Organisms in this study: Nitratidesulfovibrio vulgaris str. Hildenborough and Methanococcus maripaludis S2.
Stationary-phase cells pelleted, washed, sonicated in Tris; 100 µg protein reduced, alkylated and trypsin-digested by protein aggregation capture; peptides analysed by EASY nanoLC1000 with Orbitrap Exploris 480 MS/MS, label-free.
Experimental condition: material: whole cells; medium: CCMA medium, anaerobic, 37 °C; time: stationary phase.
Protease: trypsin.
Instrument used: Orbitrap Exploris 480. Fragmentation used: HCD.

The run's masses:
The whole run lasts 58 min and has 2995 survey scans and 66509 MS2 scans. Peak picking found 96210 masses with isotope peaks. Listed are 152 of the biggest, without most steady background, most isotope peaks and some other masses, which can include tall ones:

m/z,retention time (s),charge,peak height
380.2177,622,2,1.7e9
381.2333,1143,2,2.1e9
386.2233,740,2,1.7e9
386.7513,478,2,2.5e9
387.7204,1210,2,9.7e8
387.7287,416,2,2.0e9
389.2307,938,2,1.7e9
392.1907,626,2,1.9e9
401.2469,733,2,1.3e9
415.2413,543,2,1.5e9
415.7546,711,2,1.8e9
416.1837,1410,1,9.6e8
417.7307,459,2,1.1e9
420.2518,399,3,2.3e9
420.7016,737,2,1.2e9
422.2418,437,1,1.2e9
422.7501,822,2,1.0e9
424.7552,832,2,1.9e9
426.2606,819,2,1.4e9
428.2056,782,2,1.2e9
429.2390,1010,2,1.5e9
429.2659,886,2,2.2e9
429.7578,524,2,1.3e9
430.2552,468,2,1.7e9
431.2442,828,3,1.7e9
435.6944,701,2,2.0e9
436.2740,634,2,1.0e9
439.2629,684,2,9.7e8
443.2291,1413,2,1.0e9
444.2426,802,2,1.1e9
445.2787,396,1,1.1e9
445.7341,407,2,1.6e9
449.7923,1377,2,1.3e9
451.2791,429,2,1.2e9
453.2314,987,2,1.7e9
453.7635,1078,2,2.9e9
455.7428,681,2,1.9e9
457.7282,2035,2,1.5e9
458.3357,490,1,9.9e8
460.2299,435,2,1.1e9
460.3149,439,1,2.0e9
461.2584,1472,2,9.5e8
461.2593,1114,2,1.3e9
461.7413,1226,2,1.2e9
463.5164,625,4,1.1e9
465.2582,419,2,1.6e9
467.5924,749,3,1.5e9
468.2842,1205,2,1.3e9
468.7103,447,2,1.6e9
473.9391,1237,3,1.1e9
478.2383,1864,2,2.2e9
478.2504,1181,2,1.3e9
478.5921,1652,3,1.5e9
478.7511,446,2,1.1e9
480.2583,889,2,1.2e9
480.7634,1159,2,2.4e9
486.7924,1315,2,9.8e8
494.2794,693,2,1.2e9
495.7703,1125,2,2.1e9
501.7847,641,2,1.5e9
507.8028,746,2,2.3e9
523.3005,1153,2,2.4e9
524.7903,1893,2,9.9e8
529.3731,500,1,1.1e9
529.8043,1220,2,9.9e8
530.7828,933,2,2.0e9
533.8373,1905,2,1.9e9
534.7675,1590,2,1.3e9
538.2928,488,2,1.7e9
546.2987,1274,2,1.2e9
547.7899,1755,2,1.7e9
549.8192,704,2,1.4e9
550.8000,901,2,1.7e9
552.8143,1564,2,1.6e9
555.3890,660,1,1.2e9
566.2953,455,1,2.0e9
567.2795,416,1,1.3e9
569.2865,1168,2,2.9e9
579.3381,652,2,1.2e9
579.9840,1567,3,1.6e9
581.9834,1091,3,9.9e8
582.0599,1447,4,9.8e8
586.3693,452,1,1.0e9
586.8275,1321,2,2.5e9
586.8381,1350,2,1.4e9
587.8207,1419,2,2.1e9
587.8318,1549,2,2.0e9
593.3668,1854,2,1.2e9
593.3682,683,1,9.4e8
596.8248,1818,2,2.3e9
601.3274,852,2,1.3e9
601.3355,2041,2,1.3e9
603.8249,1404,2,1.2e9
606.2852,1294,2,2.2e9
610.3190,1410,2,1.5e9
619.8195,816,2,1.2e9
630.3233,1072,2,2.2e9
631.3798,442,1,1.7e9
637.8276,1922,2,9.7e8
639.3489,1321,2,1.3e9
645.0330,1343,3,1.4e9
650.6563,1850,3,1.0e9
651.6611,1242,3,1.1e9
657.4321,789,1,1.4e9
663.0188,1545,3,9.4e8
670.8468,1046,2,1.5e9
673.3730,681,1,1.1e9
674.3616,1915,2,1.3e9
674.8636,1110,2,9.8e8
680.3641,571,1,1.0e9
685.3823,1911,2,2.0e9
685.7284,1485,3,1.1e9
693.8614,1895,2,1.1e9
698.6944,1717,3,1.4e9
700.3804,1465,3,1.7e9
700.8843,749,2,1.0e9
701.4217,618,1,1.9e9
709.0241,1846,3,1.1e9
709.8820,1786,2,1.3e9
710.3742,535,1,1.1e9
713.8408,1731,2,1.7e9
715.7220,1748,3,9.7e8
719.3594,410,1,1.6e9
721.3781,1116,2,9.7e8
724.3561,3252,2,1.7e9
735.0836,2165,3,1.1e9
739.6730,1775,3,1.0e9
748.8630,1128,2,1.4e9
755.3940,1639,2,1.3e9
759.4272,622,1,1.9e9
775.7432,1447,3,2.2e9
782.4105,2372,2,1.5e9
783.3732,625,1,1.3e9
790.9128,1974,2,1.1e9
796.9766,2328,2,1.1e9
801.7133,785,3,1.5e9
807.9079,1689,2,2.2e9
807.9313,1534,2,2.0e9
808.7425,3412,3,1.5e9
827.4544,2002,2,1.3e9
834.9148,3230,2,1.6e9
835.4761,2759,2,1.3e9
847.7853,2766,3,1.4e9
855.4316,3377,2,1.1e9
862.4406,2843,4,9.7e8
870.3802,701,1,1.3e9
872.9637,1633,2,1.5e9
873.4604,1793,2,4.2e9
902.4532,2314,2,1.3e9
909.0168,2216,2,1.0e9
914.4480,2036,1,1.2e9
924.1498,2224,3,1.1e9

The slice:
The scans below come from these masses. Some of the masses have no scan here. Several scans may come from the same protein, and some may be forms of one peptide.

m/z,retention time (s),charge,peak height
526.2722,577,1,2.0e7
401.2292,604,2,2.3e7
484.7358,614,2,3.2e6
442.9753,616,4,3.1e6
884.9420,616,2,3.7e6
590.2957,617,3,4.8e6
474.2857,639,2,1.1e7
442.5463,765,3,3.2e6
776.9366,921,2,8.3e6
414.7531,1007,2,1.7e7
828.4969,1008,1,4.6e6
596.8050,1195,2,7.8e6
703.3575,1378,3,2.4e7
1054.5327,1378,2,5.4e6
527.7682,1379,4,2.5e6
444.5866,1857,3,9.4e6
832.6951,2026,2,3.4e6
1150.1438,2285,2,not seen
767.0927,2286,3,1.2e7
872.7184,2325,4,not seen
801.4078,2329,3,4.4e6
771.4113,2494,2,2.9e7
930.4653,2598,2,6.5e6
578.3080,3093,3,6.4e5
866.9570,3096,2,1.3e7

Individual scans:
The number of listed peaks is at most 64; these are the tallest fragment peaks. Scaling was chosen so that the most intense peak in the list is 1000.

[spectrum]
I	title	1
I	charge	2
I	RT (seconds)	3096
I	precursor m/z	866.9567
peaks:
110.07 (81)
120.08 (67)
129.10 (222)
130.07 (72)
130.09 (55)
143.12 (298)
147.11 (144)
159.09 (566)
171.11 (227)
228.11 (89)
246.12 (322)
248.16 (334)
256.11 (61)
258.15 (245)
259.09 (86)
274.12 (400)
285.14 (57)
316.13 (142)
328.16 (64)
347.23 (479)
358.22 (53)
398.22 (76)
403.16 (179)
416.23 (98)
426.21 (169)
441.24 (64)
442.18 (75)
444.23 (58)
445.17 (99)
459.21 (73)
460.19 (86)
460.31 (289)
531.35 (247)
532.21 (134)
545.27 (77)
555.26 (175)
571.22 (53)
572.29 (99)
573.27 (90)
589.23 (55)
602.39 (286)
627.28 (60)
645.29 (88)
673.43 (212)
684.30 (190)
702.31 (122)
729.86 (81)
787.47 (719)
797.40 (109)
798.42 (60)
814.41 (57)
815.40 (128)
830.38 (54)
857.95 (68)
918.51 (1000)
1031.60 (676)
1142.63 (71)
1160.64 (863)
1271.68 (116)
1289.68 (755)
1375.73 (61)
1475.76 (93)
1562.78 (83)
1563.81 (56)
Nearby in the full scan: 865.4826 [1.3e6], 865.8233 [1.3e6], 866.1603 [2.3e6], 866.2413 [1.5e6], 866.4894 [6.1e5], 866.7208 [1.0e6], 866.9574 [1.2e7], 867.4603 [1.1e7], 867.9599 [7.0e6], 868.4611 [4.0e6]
Ion assignments:
147.11 y1 +K
248.16 y2 +T
347.23 y3 +V
460.31 y4 +I
531.35 y5 +A
602.39 y6 +A
673.43 y7 +A
787.47 y8 +N
918.51 y9 +M
1031.60 y10 +L
1160.64 y11 +E
1289.68 y12 +E
1475.76 y13 +W
1562.78 y14 +S
171.11 b2 +GI
258.15 b3 +S
444.23 b4 +W
573.27 b5 +E
702.31 b6 +E
815.40 b7 +L
129.10 y1-18
130.09 y1-17
1142.63 y11-18
1271.68 y12-18
729.86 y13-17^2
426.21 b4-18
555.26 b5-18
684.30 b6-18
143.12 a2
416.23 a4
545.27 a5
857.95 precursor-18^2
246.12 int(SW-28)
256.11 int(SW-18)
259.09 int(EE)
274.12 int(SW)
316.13 int(WE)
328.16 int(NAAA)
403.16 int(SWE)
445.17 int(WEE)
532.21 int(SWEE)
159.09 Imm-W
Candidate peptides: {"GISWEELMNAAAIVTK": "99%"}

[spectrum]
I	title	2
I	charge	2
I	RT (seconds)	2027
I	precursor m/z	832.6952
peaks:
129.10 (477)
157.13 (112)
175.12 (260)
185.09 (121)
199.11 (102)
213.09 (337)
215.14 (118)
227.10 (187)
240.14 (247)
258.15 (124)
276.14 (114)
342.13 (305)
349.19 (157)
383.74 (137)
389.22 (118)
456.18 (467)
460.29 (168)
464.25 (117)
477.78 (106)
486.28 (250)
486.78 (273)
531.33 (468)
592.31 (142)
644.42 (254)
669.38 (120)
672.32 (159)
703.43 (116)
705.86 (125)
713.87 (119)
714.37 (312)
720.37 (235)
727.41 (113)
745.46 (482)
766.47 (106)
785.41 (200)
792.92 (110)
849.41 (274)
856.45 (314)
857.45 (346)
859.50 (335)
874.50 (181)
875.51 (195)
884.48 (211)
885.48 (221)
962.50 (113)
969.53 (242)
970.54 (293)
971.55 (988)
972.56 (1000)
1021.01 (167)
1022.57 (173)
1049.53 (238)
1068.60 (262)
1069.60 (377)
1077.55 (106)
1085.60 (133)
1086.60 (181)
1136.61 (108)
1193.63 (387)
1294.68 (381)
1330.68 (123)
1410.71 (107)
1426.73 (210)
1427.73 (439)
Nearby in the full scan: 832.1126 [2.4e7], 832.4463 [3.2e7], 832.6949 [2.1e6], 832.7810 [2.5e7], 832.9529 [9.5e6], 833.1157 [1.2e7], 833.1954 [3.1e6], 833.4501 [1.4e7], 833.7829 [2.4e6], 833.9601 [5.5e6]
Ion assignments: no assignments
Candidate peptides: unknown
Some peaks fit a peptide that may have been co-isolated: AIKEGLDEIVPDENPETIATAIR (3+), giving y1 175.12, y4 460.29, y5 531.33, y8 874.50, b9 969.53, y9 971.55, b10 1068.60, y10 1085.60

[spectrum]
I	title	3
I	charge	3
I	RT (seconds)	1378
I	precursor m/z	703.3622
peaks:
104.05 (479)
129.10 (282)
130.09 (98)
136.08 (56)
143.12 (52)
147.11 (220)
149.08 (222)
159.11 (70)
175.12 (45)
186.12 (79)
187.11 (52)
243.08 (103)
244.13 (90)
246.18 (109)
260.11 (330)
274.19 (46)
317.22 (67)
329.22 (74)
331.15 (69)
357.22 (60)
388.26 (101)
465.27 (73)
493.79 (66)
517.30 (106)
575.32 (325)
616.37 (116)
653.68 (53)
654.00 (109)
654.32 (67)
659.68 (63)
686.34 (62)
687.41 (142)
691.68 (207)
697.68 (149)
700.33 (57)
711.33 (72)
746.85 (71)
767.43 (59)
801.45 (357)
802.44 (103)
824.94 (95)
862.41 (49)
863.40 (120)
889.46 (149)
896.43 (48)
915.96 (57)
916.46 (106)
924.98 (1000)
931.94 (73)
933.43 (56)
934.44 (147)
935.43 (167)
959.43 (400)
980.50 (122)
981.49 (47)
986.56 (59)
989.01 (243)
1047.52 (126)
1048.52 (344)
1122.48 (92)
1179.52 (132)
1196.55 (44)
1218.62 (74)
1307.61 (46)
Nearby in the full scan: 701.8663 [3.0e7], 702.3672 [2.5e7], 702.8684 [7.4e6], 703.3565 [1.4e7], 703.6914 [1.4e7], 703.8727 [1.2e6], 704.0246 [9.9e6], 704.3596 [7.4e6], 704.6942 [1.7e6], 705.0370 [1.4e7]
Ion assignments:
147.11 y1 +K
246.18 y2 +V
317.22 y3 +A
159.11 y3^2
388.26 y4 +A
517.30 y5 +E
616.37 y6 +V
687.41 y7 +A
801.45 y8 +N
465.27 y9^2 +K
493.79 y10^2 +G
575.32 y11^2 +Y
767.43 y14^2 +RID
824.94 y15^2 +D
889.46 y16^2 +E
924.98 y17^2 +A
989.01 y18^2 +Q
659.68 y18^3
260.11 b2 +MQ
331.15 b3 +A
959.43 b8
1179.52 b10 +YG
1307.61 b11 +K
654.32 b11^2
711.33 b12^2 +N
746.85 b13^2 +A
896.43 b16^2 +VEA
931.94 b17^2 +A
129.10 y1-18
130.09 y1-17
916.46 y17-17^2
980.50 y18-17^2
243.08 b2-17
697.68 precursor-17^3
186.12 int(GK)
104.05 Imm-M
136.08 Imm-Y
Candidate peptides: {"MQAEDRIDYGKNAVEAAVK": "90%"}

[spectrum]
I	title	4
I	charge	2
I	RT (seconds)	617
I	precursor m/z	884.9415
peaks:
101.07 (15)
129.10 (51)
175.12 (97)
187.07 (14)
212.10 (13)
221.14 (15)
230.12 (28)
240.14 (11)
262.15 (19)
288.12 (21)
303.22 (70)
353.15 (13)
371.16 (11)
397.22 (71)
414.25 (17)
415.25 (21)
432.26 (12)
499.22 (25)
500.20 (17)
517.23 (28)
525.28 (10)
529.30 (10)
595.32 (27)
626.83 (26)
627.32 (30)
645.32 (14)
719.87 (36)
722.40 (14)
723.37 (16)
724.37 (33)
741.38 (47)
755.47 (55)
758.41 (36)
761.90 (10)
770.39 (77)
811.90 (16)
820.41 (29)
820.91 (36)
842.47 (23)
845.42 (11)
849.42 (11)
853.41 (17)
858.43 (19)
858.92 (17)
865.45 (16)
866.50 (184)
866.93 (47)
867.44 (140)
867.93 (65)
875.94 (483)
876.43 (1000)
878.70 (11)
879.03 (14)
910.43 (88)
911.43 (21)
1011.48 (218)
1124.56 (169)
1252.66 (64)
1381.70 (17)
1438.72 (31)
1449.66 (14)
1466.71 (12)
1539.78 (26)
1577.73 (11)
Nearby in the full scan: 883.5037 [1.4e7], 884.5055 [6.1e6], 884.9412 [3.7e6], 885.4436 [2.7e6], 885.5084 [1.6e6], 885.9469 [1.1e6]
Ion assignments:
175.12 y1 +R
303.22 y2 +K
432.26 y3 +E
595.32 y4 +Y
724.37 y5 +E
853.41 y6 +E
910.43 y7 +G
1011.48 y8 +T
1124.56 y9 +I
1252.66 y10 +K
626.83 y10^2
1381.70 y11 +E
1438.72 y12 +G
719.87 y12^2
1539.78 y13 +T
770.39 y13^2
820.91 y14^2 +T
230.12 b2 +QT
517.23 b5 +TGE
645.32 b6 +K
758.41 b7 +I
414.25 y3-18
212.10 b2-18
371.16 b4-17
499.22 b5-18
500.20 b5-17
627.32 b6-18
741.38 b7-17
1577.73 b14-17
101.07 a1
875.94 precursor-18^2
876.43 precursor-17^2
187.07 int(GE)
288.12 int(TGE)
Candidate peptides: {"QTTGEKITGEEYEKR": "99%"}

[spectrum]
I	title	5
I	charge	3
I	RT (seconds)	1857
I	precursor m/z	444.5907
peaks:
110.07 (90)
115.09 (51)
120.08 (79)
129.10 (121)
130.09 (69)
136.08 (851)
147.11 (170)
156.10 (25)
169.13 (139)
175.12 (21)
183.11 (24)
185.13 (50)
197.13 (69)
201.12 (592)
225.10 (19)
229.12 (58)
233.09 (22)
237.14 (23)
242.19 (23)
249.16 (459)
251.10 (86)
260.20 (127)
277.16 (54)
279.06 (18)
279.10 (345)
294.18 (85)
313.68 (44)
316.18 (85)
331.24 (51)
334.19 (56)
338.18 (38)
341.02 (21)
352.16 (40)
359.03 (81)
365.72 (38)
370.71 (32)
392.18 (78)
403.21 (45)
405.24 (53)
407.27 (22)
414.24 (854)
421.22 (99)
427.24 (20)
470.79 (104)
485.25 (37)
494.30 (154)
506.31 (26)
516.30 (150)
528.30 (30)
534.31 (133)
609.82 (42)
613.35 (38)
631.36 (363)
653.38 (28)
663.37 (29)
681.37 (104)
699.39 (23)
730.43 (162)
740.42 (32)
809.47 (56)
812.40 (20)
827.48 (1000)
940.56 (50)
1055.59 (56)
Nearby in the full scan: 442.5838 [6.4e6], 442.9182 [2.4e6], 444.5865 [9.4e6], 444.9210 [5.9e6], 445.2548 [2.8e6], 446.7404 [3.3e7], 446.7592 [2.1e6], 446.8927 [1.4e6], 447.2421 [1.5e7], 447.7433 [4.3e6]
Ion assignments:
147.11 y1 +K
294.18 y2 +F
407.27 y3 +I
494.30 y4 +S
631.36 y5 +H
316.18 y5^2
730.43 y6 +V
365.72 y6^2
827.48 y7 +P
414.24 y7^2
940.56 y8 +I
470.79 y8^2
1055.59 y9 +D
528.30 y9^2
277.16 b2 +LY
392.18 b3 +D
129.10 y1-18
130.09 y1-17
613.35 y5-18
809.47 y7-18
405.24 y7-18^2
249.16 a2
169.13 int(PV-28)
183.11 int(SI-18)
197.13 int(PV)
201.12 int(SI)
225.10 int(HS)
229.12 int(DI)
237.14 int(VH)
251.10 int(YD-28)
279.10 int(YD)
334.19 int(PVH)
338.18 int(HSI)
421.22 int(PVHS)
485.25 int(HSIF)
534.31 int(PVHSI)
681.37 int(PVHSIF)
110.07 Imm-H
120.08 Imm-F
136.08 Imm-Y
Candidate peptides: {"LYDIPVHSIFK": "90%"}

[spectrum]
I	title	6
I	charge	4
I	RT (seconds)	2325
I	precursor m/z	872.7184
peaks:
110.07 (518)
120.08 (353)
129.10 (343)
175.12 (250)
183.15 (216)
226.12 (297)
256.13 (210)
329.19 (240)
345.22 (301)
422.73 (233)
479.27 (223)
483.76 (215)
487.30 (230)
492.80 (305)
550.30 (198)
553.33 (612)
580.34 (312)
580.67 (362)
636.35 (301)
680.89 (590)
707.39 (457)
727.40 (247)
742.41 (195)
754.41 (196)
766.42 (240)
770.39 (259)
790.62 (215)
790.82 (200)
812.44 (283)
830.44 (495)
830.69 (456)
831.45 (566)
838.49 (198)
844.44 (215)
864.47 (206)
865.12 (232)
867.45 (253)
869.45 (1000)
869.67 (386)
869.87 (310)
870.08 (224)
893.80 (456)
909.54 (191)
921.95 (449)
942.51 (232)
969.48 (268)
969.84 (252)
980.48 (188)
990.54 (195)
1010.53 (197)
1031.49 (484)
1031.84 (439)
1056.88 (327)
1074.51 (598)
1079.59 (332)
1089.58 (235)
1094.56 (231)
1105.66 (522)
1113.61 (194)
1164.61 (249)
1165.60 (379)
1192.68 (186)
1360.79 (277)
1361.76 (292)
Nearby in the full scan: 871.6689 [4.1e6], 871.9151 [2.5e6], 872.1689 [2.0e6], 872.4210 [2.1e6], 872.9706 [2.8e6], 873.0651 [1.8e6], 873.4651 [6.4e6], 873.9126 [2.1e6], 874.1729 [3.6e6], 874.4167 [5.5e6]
Ion assignments:
175.12 y1 +R
487.30 y5
838.49 y8 +THL
909.54 y9 +A
1105.66 y11 +PV
553.33 y11^2
1360.79 y14 +PGT
680.89 y14^2
844.44 y34^4
110.07 Imm-H
120.08 Imm-F
Candidate peptides: {"LGPQGVLDTITIDHGYFTGAAPGTPVATHLGVVGR": "60%"}

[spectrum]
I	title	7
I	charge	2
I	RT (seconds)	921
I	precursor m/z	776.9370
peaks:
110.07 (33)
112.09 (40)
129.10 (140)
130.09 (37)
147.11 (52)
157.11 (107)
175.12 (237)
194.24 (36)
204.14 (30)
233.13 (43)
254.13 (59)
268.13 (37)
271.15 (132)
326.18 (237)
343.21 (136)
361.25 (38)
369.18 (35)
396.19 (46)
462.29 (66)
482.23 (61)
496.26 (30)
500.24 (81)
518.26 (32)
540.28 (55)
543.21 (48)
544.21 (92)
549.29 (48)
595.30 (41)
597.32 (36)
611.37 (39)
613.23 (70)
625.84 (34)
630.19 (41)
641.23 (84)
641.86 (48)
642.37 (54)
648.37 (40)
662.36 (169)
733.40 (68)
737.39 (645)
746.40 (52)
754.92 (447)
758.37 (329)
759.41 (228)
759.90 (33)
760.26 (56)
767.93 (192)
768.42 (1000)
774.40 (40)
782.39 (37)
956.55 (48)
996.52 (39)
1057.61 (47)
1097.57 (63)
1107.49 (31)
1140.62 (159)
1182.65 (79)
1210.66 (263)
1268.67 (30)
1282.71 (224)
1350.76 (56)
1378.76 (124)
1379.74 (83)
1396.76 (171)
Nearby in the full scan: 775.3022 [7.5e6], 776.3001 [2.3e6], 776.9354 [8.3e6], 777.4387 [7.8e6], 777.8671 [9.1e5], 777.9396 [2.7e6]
Ion assignments: no assignments
Candidate peptides: no confident match

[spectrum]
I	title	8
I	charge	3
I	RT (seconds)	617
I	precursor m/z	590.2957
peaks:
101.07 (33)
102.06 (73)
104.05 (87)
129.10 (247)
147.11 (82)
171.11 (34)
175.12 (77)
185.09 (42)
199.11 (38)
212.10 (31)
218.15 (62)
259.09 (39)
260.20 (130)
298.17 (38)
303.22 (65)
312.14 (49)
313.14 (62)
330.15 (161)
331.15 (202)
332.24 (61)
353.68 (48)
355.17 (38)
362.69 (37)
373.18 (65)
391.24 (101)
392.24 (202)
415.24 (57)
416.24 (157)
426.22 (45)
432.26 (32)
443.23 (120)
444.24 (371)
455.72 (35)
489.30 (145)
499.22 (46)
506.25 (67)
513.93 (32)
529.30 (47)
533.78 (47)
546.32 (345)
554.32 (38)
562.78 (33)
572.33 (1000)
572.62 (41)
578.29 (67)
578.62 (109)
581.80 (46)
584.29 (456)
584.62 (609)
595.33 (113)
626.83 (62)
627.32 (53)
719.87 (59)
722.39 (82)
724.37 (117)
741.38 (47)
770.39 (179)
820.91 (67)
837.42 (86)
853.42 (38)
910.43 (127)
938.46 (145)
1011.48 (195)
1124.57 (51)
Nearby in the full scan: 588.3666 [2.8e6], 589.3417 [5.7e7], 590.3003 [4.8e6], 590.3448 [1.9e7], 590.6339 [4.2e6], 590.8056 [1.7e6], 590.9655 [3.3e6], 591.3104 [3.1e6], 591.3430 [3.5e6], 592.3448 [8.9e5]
The same neutral mass as scan 4, at another charge and at about the same time. Recurring here: that scan's y6, y7, y8, y9, y10^2, y12^2, y13^2 and y14^2.
Ion assignments:
175.12 y1 +R
303.22 y2 +K
432.26 y3 +E
595.33 y4 +Y
298.17 y4^2
724.37 y5 +E
362.69 y5^2
853.42 y6 +E
910.43 y7 +G
455.72 y7^2
1011.48 y8 +T
506.25 y8^2
1124.57 y9 +I
562.78 y9^2
626.83 y10^2 +K
719.87 y12^2 +GE
770.39 y13^2 +T
513.93 y13^3
820.91 y14^2 +T
578.29 y4-17
353.68 y5-18^2
212.10 b2-18
499.22 b5-18
627.32 b6-18
741.38 b7-17
101.07 a1
584.29 precursor-18^3
584.62 precursor-17^3
102.06 Imm-E
Candidate peptides: {"QTTGEKITGEEYEKR": "99%"}

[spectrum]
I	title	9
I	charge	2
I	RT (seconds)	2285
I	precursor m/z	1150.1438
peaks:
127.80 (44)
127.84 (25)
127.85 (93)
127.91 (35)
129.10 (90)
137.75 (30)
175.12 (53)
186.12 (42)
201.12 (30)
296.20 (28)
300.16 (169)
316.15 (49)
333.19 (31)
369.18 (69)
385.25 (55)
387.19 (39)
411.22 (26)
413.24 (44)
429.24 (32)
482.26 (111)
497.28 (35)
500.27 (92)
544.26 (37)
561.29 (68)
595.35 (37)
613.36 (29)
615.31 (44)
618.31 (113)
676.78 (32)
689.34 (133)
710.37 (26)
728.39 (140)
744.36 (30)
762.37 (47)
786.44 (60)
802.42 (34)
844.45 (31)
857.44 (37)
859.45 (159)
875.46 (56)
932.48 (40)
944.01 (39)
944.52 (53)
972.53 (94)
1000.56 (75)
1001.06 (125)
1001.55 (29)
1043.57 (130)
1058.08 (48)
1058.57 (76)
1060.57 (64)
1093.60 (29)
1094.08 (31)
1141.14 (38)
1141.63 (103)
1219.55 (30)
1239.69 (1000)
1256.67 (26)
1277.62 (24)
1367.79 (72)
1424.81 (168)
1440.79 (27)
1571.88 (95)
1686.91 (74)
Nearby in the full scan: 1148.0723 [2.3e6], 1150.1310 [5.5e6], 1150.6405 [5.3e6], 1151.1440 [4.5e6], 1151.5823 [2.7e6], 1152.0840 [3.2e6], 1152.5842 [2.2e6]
Ion assignments:
175.12 y1 +R
561.29 y5
618.31 y6 +G
689.34 y7 +A
802.42 y8 +I
859.45 y9 +G
972.53 y10 +L
1043.57 y11 +A
1239.69 y13 +PV
1367.79 y14 +K
1424.81 y15 +G
1571.88 y16 +F
786.44 y16^2
1686.91 y17 +D
944.01 y19^2 +SL
1000.56 y20^2 +L
1058.08 y21^2 +D
1093.60 y22^2 +A
300.16 b3 +IAD
413.24 b4 +L
500.27 b5 +S
613.36 b6 +L
728.39 b7 +D
875.46 b8 +F
932.48 b9 +G
1060.57 b10 +K
544.26 y5-17
482.26 b5-18
595.35 b6-18
710.37 b7-18
857.44 b8-18
385.25 a4
1141.14 precursor-18^2
1141.63 precursor-17^2
186.12 int(GK)
201.12 int(LS)
316.15 int(DLS)
333.19 int(FGK)
387.19 int(ADLS)
429.24 int(DLSL)
944.52 y19^2 iso1
1001.06 y20^2 iso1
Candidate peptides: {"IADLSLDFGKPVALGIAGPGMTR": "90%"}

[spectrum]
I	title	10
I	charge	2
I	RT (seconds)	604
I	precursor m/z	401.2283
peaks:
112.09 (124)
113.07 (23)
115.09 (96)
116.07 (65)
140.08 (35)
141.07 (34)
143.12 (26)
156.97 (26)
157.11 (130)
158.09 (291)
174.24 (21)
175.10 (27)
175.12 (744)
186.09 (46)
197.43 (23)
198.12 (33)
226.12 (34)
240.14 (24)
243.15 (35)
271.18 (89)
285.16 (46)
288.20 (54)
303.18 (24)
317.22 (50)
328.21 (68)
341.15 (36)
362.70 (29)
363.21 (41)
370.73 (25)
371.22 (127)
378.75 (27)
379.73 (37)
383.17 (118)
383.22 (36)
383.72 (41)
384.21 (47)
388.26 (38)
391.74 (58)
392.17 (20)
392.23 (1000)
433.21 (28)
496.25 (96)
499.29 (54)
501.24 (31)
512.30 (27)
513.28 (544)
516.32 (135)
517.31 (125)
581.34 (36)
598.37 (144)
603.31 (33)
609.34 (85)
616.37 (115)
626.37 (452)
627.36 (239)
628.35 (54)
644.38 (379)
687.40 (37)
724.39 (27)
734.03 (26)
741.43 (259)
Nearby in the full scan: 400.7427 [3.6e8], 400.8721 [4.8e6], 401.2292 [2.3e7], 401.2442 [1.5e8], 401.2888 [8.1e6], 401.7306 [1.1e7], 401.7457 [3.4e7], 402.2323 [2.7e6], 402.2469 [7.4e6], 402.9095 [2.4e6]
Against scan 3, this peptide measures about 1306.62 Da lighter. Recurring here: scan 3's y3, y4, y5, y6 and y7.
Ion assignments:
317.22 y3 +AVK
388.26 y4 +A
517.31 y5 +E
616.37 y6 +V
687.40 y7 +A
186.09 b2 +NA
499.29 y5-18
598.37 y6-18
158.09 a2
392.23 precursor-18^2
Candidate peptides: {"NAVEAAVK": "99%"}

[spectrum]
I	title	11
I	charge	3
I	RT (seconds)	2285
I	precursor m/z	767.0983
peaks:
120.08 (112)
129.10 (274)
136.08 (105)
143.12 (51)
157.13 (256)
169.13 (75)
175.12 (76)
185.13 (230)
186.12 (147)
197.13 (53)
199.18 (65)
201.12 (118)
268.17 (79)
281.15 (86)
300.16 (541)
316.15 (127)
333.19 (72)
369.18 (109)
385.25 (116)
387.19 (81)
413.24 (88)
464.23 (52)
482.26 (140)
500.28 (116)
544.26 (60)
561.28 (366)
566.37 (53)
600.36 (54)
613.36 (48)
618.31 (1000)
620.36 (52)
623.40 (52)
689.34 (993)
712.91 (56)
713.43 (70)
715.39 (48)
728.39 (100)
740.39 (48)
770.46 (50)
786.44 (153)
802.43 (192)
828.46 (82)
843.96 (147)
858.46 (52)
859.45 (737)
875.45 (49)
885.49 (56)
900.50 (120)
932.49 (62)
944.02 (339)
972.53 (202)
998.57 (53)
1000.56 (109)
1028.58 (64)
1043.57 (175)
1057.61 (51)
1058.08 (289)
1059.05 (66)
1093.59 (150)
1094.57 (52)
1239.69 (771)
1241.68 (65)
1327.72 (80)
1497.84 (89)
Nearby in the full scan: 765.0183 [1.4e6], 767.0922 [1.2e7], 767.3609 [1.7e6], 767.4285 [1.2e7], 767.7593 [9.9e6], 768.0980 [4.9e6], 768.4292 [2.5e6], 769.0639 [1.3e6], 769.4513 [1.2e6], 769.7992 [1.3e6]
The same neutral mass as scan 9, in a different charge state and at about the same time. The peaks in common include that scan's y10, y11, y13, y16^2, y19^2, y20^2, y21^2 and y22^2.
Ion assignments:
175.12 y1 +R
464.23 y4 +GMT
561.28 y5 +P
281.15 y5^2
618.31 y6 +G
689.34 y7 +A
802.43 y8 +I
859.45 y9 +G
972.53 y10 +L
1043.57 y11 +A
1239.69 y13 +PV
712.91 y15^2 +GK
786.44 y16^2 +F
843.96 y17^2 +D
900.50 y18^2 +L
944.02 y19^2 +S
1000.56 y20^2 +L
1058.08 y21^2 +D
1093.59 y22^2 +A
185.13 b2 +IA
300.16 b3 +D
413.24 b4 +L
500.28 b5 +S
613.36 b6 +L
728.39 b7 +D
1327.72 b13
1497.84 b15 +LG
544.26 y5-17
482.26 b5-18
157.13 a2
385.25 a4
169.13 int(PV-28)
186.12 int(GK)
197.13 int(PV)
201.12 int(LS)
268.17 int(PVA)
316.15 int(DLS)
333.19 int(FGK)
387.19 int(ADLS)
120.08 Imm-F
Candidate peptides: {"IADLSLDFGKPVALGIAGPGMTR": "90%"}

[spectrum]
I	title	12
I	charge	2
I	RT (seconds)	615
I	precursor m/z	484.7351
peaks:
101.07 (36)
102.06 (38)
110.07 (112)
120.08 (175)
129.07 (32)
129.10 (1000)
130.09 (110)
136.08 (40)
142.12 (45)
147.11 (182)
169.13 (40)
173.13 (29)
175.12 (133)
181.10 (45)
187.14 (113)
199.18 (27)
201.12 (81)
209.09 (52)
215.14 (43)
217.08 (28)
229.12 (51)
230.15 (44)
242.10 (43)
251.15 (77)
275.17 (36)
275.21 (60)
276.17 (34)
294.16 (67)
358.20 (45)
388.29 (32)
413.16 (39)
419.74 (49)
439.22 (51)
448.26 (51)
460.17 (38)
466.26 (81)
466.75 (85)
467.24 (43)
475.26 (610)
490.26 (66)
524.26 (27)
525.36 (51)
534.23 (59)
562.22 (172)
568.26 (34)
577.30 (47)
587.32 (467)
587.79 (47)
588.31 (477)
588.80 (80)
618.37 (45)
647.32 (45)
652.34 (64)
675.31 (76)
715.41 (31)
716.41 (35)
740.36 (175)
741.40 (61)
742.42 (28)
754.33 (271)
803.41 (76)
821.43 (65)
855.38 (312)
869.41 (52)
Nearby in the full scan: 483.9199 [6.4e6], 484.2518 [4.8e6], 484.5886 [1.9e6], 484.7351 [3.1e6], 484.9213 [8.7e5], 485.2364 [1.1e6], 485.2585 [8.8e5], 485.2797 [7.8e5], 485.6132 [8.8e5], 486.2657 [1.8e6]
Ion assignments:
147.11 y1 +K
439.22 y3 +YE
754.33 y6 +GEE
855.38 y7 +T
215.14 b2 +IT
129.10 y1-18
130.09 y1-17
187.14 a2
102.06 Imm-E
136.08 Imm-Y
Candidate peptides: {"ITGEEYEK": "95%"}

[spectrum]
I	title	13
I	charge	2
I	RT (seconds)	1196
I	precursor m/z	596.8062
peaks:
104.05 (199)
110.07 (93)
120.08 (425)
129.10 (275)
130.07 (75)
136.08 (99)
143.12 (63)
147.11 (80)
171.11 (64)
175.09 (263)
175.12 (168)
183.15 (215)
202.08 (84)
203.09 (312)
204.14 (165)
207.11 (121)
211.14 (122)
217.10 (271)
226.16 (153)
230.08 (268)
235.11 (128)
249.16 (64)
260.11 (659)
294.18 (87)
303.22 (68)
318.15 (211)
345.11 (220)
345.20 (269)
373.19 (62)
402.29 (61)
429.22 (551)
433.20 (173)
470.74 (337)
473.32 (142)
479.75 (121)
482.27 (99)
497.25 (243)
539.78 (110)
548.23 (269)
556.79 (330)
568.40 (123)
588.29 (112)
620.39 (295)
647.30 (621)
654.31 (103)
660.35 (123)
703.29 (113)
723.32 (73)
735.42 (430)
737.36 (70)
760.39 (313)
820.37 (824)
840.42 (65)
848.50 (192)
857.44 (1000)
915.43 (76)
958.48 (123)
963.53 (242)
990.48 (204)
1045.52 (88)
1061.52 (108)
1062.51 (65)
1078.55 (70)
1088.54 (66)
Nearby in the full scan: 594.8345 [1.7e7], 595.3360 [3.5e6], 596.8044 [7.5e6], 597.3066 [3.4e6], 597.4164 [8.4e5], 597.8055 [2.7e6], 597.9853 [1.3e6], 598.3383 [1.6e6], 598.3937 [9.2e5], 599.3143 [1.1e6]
Ion assignments:
147.11 y1 +K
204.14 y2 +G
548.23 y5 +DND
647.30 y6 +V
857.44 y8 +PI
429.22 y8^2
958.48 y9 +T
479.75 y9^2
1045.52 y10 +S
235.11 b2 +FS
433.20 b4 +TP
760.39 b7 +IVD
129.10 y1-18
840.42 y8-17
470.74 y9-18^2
217.10 b2-18
318.15 b3-18
207.11 a2
588.29 precursor-17^2
345.11 int(DND)
654.31 int(PIVDND)
120.08 Imm-F
Candidate peptides: {"FSTPIVDNDGK": "90%"}

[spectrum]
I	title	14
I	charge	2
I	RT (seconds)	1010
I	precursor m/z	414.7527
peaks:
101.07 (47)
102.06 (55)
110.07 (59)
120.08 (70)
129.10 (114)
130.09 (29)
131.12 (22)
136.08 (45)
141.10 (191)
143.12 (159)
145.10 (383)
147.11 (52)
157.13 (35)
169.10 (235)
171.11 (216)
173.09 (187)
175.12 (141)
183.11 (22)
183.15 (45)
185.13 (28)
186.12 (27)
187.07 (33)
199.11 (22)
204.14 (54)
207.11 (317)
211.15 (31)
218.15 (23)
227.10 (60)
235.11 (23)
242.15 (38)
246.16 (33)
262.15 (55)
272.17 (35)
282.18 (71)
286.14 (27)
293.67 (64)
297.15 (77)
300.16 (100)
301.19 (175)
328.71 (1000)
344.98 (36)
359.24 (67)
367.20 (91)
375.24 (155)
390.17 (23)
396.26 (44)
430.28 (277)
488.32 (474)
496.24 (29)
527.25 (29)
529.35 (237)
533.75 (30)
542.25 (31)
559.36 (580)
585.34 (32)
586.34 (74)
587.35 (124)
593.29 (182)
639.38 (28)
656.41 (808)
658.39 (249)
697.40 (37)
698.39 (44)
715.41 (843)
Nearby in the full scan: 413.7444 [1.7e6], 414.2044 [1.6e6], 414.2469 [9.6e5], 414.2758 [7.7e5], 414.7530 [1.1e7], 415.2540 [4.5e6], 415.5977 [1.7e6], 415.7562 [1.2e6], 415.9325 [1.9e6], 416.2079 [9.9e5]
Ion assignments:
175.12 y1 +R
246.16 y2 +A
359.24 y3 +L
430.28 y4 +A
529.35 y5 +V
658.39 y6 +E
715.41 y7 +G
171.11 b2 +IG
300.16 b3 +E
697.40 y7-18
698.39 y7-17
143.12 a2
286.14 int(GEV)
102.06 Imm-E
Candidate peptides: {"IGEVALAR": "99%"}

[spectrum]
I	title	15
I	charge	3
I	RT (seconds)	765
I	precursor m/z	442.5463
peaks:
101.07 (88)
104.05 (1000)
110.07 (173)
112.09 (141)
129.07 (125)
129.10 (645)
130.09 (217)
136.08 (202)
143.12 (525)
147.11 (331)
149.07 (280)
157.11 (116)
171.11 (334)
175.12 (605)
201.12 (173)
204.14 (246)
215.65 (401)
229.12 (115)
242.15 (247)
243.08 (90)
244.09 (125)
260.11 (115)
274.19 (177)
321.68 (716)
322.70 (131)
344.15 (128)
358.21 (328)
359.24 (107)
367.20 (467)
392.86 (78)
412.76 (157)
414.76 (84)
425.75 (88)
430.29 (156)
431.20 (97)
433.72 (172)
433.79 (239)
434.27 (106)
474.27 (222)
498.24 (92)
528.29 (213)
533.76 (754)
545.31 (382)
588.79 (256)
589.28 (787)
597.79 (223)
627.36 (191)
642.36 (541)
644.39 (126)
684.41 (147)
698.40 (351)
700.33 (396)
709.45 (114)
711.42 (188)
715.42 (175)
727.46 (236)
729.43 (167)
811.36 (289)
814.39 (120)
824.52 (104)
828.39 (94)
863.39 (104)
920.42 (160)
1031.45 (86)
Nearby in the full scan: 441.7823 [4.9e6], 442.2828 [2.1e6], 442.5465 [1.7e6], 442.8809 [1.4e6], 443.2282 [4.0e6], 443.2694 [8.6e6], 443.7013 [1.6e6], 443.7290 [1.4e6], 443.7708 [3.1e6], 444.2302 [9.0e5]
Against scan 3, the neutral mass is about 782.45 Da lighter. Recurring here: scan 3's b2 and y1. Shifted by that mass, divided by the ion's charge: that scan's y16^2 to 498.24 (y8^2 here), y17^2 to 533.76 (y9^2 here), y18^2 to 597.79 (y10^2 here).
Ion assignments:
147.11 y1 +K
204.14 y2 +G
367.20 y3 +Y
498.24 y8^2
533.76 y9^2 +A
597.79 y10^2 +Q
260.11 b2 +MQ
129.10 y1-18
130.09 y1-17
588.79 y10-18^2
589.28 y10-17^2
243.08 b2-17
101.07 Imm-Q
104.05 Imm-M
112.09 Imm-R-17
136.08 Imm-Y
Candidate peptides: {"MQAEDRIDYGK": "99%"}
Apparently also in the isolation window: AGDPADLAR (2+), giving b2 129.07, y1 175.12, b3 244.09, y3 359.24, y4 474.27, y6 642.36

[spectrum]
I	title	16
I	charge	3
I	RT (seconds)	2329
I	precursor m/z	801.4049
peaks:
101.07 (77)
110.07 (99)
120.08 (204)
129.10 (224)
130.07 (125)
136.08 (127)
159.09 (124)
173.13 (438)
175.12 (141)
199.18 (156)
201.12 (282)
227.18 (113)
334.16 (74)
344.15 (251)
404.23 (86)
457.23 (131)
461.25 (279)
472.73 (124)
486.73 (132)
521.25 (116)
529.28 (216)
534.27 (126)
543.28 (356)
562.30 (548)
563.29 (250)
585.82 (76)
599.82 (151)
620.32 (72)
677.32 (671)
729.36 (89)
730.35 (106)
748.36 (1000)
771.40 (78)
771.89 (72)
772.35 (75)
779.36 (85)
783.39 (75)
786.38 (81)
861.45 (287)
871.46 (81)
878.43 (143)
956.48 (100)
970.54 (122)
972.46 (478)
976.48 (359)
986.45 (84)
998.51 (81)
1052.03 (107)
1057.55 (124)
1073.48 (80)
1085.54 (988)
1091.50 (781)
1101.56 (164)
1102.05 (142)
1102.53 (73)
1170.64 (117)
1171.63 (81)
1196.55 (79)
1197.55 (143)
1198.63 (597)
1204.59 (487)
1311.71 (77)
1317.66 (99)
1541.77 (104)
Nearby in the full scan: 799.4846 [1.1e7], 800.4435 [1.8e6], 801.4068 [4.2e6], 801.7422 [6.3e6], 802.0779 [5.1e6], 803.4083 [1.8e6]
Ion assignments:
175.12 y1 +R
404.23 y4 +GTA
461.25 y5 +G
562.30 y6 +T
677.32 y7 +D
748.36 y8 +A
861.45 y9 +L
976.48 y10 +D
1091.50 y11 +D
1204.59 y12 +I
1317.66 y13 +I
201.12 b2 +TV
729.36 b7
786.38 b8 +G
972.46 b9 +W
486.73 b9^2
1085.54 b10 +L
543.28 b10^2
1198.63 b11 +I
599.82 b11^2
1311.71 b12 +I
1541.77 b14 +DD
730.35 y8-18
534.27 b10-18^2
173.13 a2
1057.55 a10
199.18 int(LI-28)
227.18 int(LI)
344.15 int(IDD)
457.23 int(IIDD)
159.09 Imm-W
Candidate peptides: {"TVEGRGEGWLIIDDLADTGGTAR": "99%"}

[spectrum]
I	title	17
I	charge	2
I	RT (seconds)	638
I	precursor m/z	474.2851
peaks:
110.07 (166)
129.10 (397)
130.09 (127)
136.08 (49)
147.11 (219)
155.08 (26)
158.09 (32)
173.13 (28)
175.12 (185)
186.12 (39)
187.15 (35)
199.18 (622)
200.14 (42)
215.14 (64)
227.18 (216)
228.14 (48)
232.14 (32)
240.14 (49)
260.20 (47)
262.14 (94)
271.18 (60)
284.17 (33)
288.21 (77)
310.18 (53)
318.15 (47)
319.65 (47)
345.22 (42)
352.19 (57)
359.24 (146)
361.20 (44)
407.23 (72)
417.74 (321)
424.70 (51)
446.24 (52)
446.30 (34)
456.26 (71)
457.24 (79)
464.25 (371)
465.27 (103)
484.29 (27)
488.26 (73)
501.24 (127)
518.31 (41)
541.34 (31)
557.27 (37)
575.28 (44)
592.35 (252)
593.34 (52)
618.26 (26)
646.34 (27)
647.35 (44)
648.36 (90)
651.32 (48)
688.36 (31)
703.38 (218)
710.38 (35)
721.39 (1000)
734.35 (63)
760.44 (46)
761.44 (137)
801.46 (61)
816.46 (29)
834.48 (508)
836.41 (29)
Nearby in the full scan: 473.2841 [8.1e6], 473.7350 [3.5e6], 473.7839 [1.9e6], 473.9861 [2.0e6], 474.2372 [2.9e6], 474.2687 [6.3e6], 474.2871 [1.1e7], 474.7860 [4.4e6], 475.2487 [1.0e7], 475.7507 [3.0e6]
Ion assignments:
147.11 y1 +K
310.18 y2 +Y
407.23 y3 +P
464.25 y4 +G
592.35 y5 +K
721.39 y6 +E
361.20 y6^2
834.48 y7 +L
417.74 y7^2
227.18 b2 +LL
541.34 b5 +EKG
801.46 b7 +PY
129.10 y1-18
130.09 y1-17
446.24 y4-18
703.38 y6-18
352.19 y6-18^2
816.46 y7-18
199.18 a2
155.08 int(GP)
186.12 int(KG)
318.15 int(GPY)
136.08 Imm-Y
Candidate peptides: {"LLEKGPYK": "99%"}

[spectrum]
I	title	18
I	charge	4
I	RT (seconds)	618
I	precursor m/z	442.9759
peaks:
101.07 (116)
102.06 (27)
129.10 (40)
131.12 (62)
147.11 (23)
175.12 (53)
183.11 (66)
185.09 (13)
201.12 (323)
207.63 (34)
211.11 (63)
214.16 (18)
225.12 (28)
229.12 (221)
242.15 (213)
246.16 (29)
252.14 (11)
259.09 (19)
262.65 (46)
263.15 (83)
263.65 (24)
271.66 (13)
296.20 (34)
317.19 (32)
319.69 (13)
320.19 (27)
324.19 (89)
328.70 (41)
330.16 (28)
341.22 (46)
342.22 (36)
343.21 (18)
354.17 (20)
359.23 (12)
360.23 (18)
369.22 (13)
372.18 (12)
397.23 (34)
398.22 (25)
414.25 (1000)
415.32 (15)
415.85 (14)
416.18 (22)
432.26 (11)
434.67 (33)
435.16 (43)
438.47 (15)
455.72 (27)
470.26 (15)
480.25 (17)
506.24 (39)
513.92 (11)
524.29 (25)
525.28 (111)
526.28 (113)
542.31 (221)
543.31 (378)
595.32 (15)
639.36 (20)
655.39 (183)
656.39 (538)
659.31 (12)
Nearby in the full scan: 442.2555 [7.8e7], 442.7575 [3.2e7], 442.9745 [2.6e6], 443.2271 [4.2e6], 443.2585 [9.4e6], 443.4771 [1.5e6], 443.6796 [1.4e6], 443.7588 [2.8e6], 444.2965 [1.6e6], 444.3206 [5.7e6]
Same neutral mass as scan 4, in a different charge state and at about the same time. Recurring here: scan 4's y1, y3 and y4.
Ion assignments:
175.12 y1 +R
432.26 y3 +EK
595.32 y4 +Y
455.72 y7^2 +GEE
506.24 y8^2 +T
480.25 y12^3
414.25 y3-18
207.63 y3-18^2
354.17 y5-17^2
101.07 a1
438.47 precursor-18^4
102.06 Imm-E
Candidate peptides: {"QTTGEKITGEEYEKR": "99%"}
Apparently also in the isolation window: EVIQPAAR (2+), giving b2 229.12, y2 246.16, y3 317.19, b4 470.26, y5 542.31, y6 655.39

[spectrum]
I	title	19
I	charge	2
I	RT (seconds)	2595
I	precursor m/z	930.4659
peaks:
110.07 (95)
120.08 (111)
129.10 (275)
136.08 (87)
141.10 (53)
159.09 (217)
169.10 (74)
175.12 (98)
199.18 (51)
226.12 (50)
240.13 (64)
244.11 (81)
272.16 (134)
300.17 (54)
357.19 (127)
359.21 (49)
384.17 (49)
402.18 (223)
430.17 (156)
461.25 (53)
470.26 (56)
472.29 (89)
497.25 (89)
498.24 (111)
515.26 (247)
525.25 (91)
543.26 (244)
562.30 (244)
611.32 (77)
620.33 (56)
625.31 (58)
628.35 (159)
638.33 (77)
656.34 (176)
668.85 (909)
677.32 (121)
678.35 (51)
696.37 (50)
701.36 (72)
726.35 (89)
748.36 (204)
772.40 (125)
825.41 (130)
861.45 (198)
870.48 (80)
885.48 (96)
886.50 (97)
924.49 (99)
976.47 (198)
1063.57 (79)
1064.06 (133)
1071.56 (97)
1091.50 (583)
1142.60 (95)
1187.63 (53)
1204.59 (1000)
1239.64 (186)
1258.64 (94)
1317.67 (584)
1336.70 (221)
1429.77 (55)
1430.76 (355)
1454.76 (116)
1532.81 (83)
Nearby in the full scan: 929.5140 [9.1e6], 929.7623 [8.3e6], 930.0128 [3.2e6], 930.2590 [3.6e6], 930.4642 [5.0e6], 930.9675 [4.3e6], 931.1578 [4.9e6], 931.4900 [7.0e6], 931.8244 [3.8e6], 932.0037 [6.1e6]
Against scan 16, the neutral mass is about 542.28 Da lighter. Shared peaks include scan 16's y6, y7, y8, y9, y10, y11, y12 and y13. Moved by the same mass: that scan's b9 to 430.17 (b4 here), b10 to 543.26 (b5 here), b11 to 656.34 (b6 here).
Ion assignments:
175.12 y1 +R
461.25 y5
562.30 y6 +T
677.32 y7 +D
748.36 y8 +A
861.45 y9 +L
976.47 y10 +D
1091.50 y11 +D
1204.59 y12 +I
1317.67 y13 +I
1430.76 y14 +L
430.17 b4
543.26 b5 +L
656.34 b6 +I
525.25 b5-18
638.33 b6-18
402.18 a4
515.26 a5
628.35 a6
357.19 int(GWL)
159.09 Imm-W
Candidate peptides: {"GEGWLIIDDLADTGGTAR": "99%"}

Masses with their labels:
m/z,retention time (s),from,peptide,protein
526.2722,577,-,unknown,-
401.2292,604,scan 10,NAVEAAVK,ribH
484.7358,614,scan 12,ITGEEYEK,ehaS
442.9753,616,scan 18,QTTGEKITGEEYEKR,ehaS
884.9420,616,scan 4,QTTGEKITGEEYEKR,ehaS
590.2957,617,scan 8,QTTGEKITGEEYEKR,ehaS
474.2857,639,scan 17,LLEKGPYK,gpt
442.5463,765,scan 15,MQAEDRIDYGK,ribH
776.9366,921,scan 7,unknown,-
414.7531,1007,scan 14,IGEVALAR,ehaS
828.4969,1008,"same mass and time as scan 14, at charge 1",IGEVALAR,ehaS
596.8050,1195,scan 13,FSTPIVDNDGK,ehaS
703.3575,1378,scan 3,MQAEDRIDYGKNAVEAAVK,ribH
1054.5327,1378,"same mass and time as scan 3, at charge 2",MQAEDRIDYGKNAVEAAVK,ribH
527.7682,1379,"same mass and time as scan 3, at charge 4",MQAEDRIDYGKNAVEAAVK,ribH
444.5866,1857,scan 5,LYDIPVHSIFK,ehaS
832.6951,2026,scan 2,unknown,-
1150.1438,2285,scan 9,IADLSLDFGKPVALGIAGPGMTR,ribH
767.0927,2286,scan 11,IADLSLDFGKPVALGIAGPGMTR,ribH
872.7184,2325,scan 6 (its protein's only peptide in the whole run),LGPQGVLDTITIDHGYFTGAAPGTPVATHLGVVGR (uncertain),"mreC, if the peptide is right (rests on one peptide)"
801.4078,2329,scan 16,TVEGRGEGWLIIDDLADTGGTAR,gpt
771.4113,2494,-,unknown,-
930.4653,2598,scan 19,GEGWLIIDDLADTGGTAR,gpt
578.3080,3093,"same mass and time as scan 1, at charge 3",GISWEELMNAAAIVTK,ehaS
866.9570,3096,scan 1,GISWEELMNAAAIVTK,ehaS

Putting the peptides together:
- Scans 1, 4, 5, 8, 12, 13, 14 and 18: 6 peptides of CBS domain-containing protein (ehaS, Q6LX86, Methanococcus maripaludis). These scans cover residues 33-43, 122-132, 140-170 and 196-203 of its 213 residues.
- Scans 3, 9, 10, 11 and 15: 4 peptides of 6,7-dimethyl-8-ribityllumazine synthase (ribH, P61730, Methanococcus maripaludis). These scans cover residues 87-128 of its 137 residues.
- Scans 16, 17 and 19: 3 peptides of Xanthine-guanine phosphoribosyltransferase (gpt, Q72D63, Nitratidesulfovibrio vulgaris). These scans cover residues 29-36 and 83-105 of its 163 residues.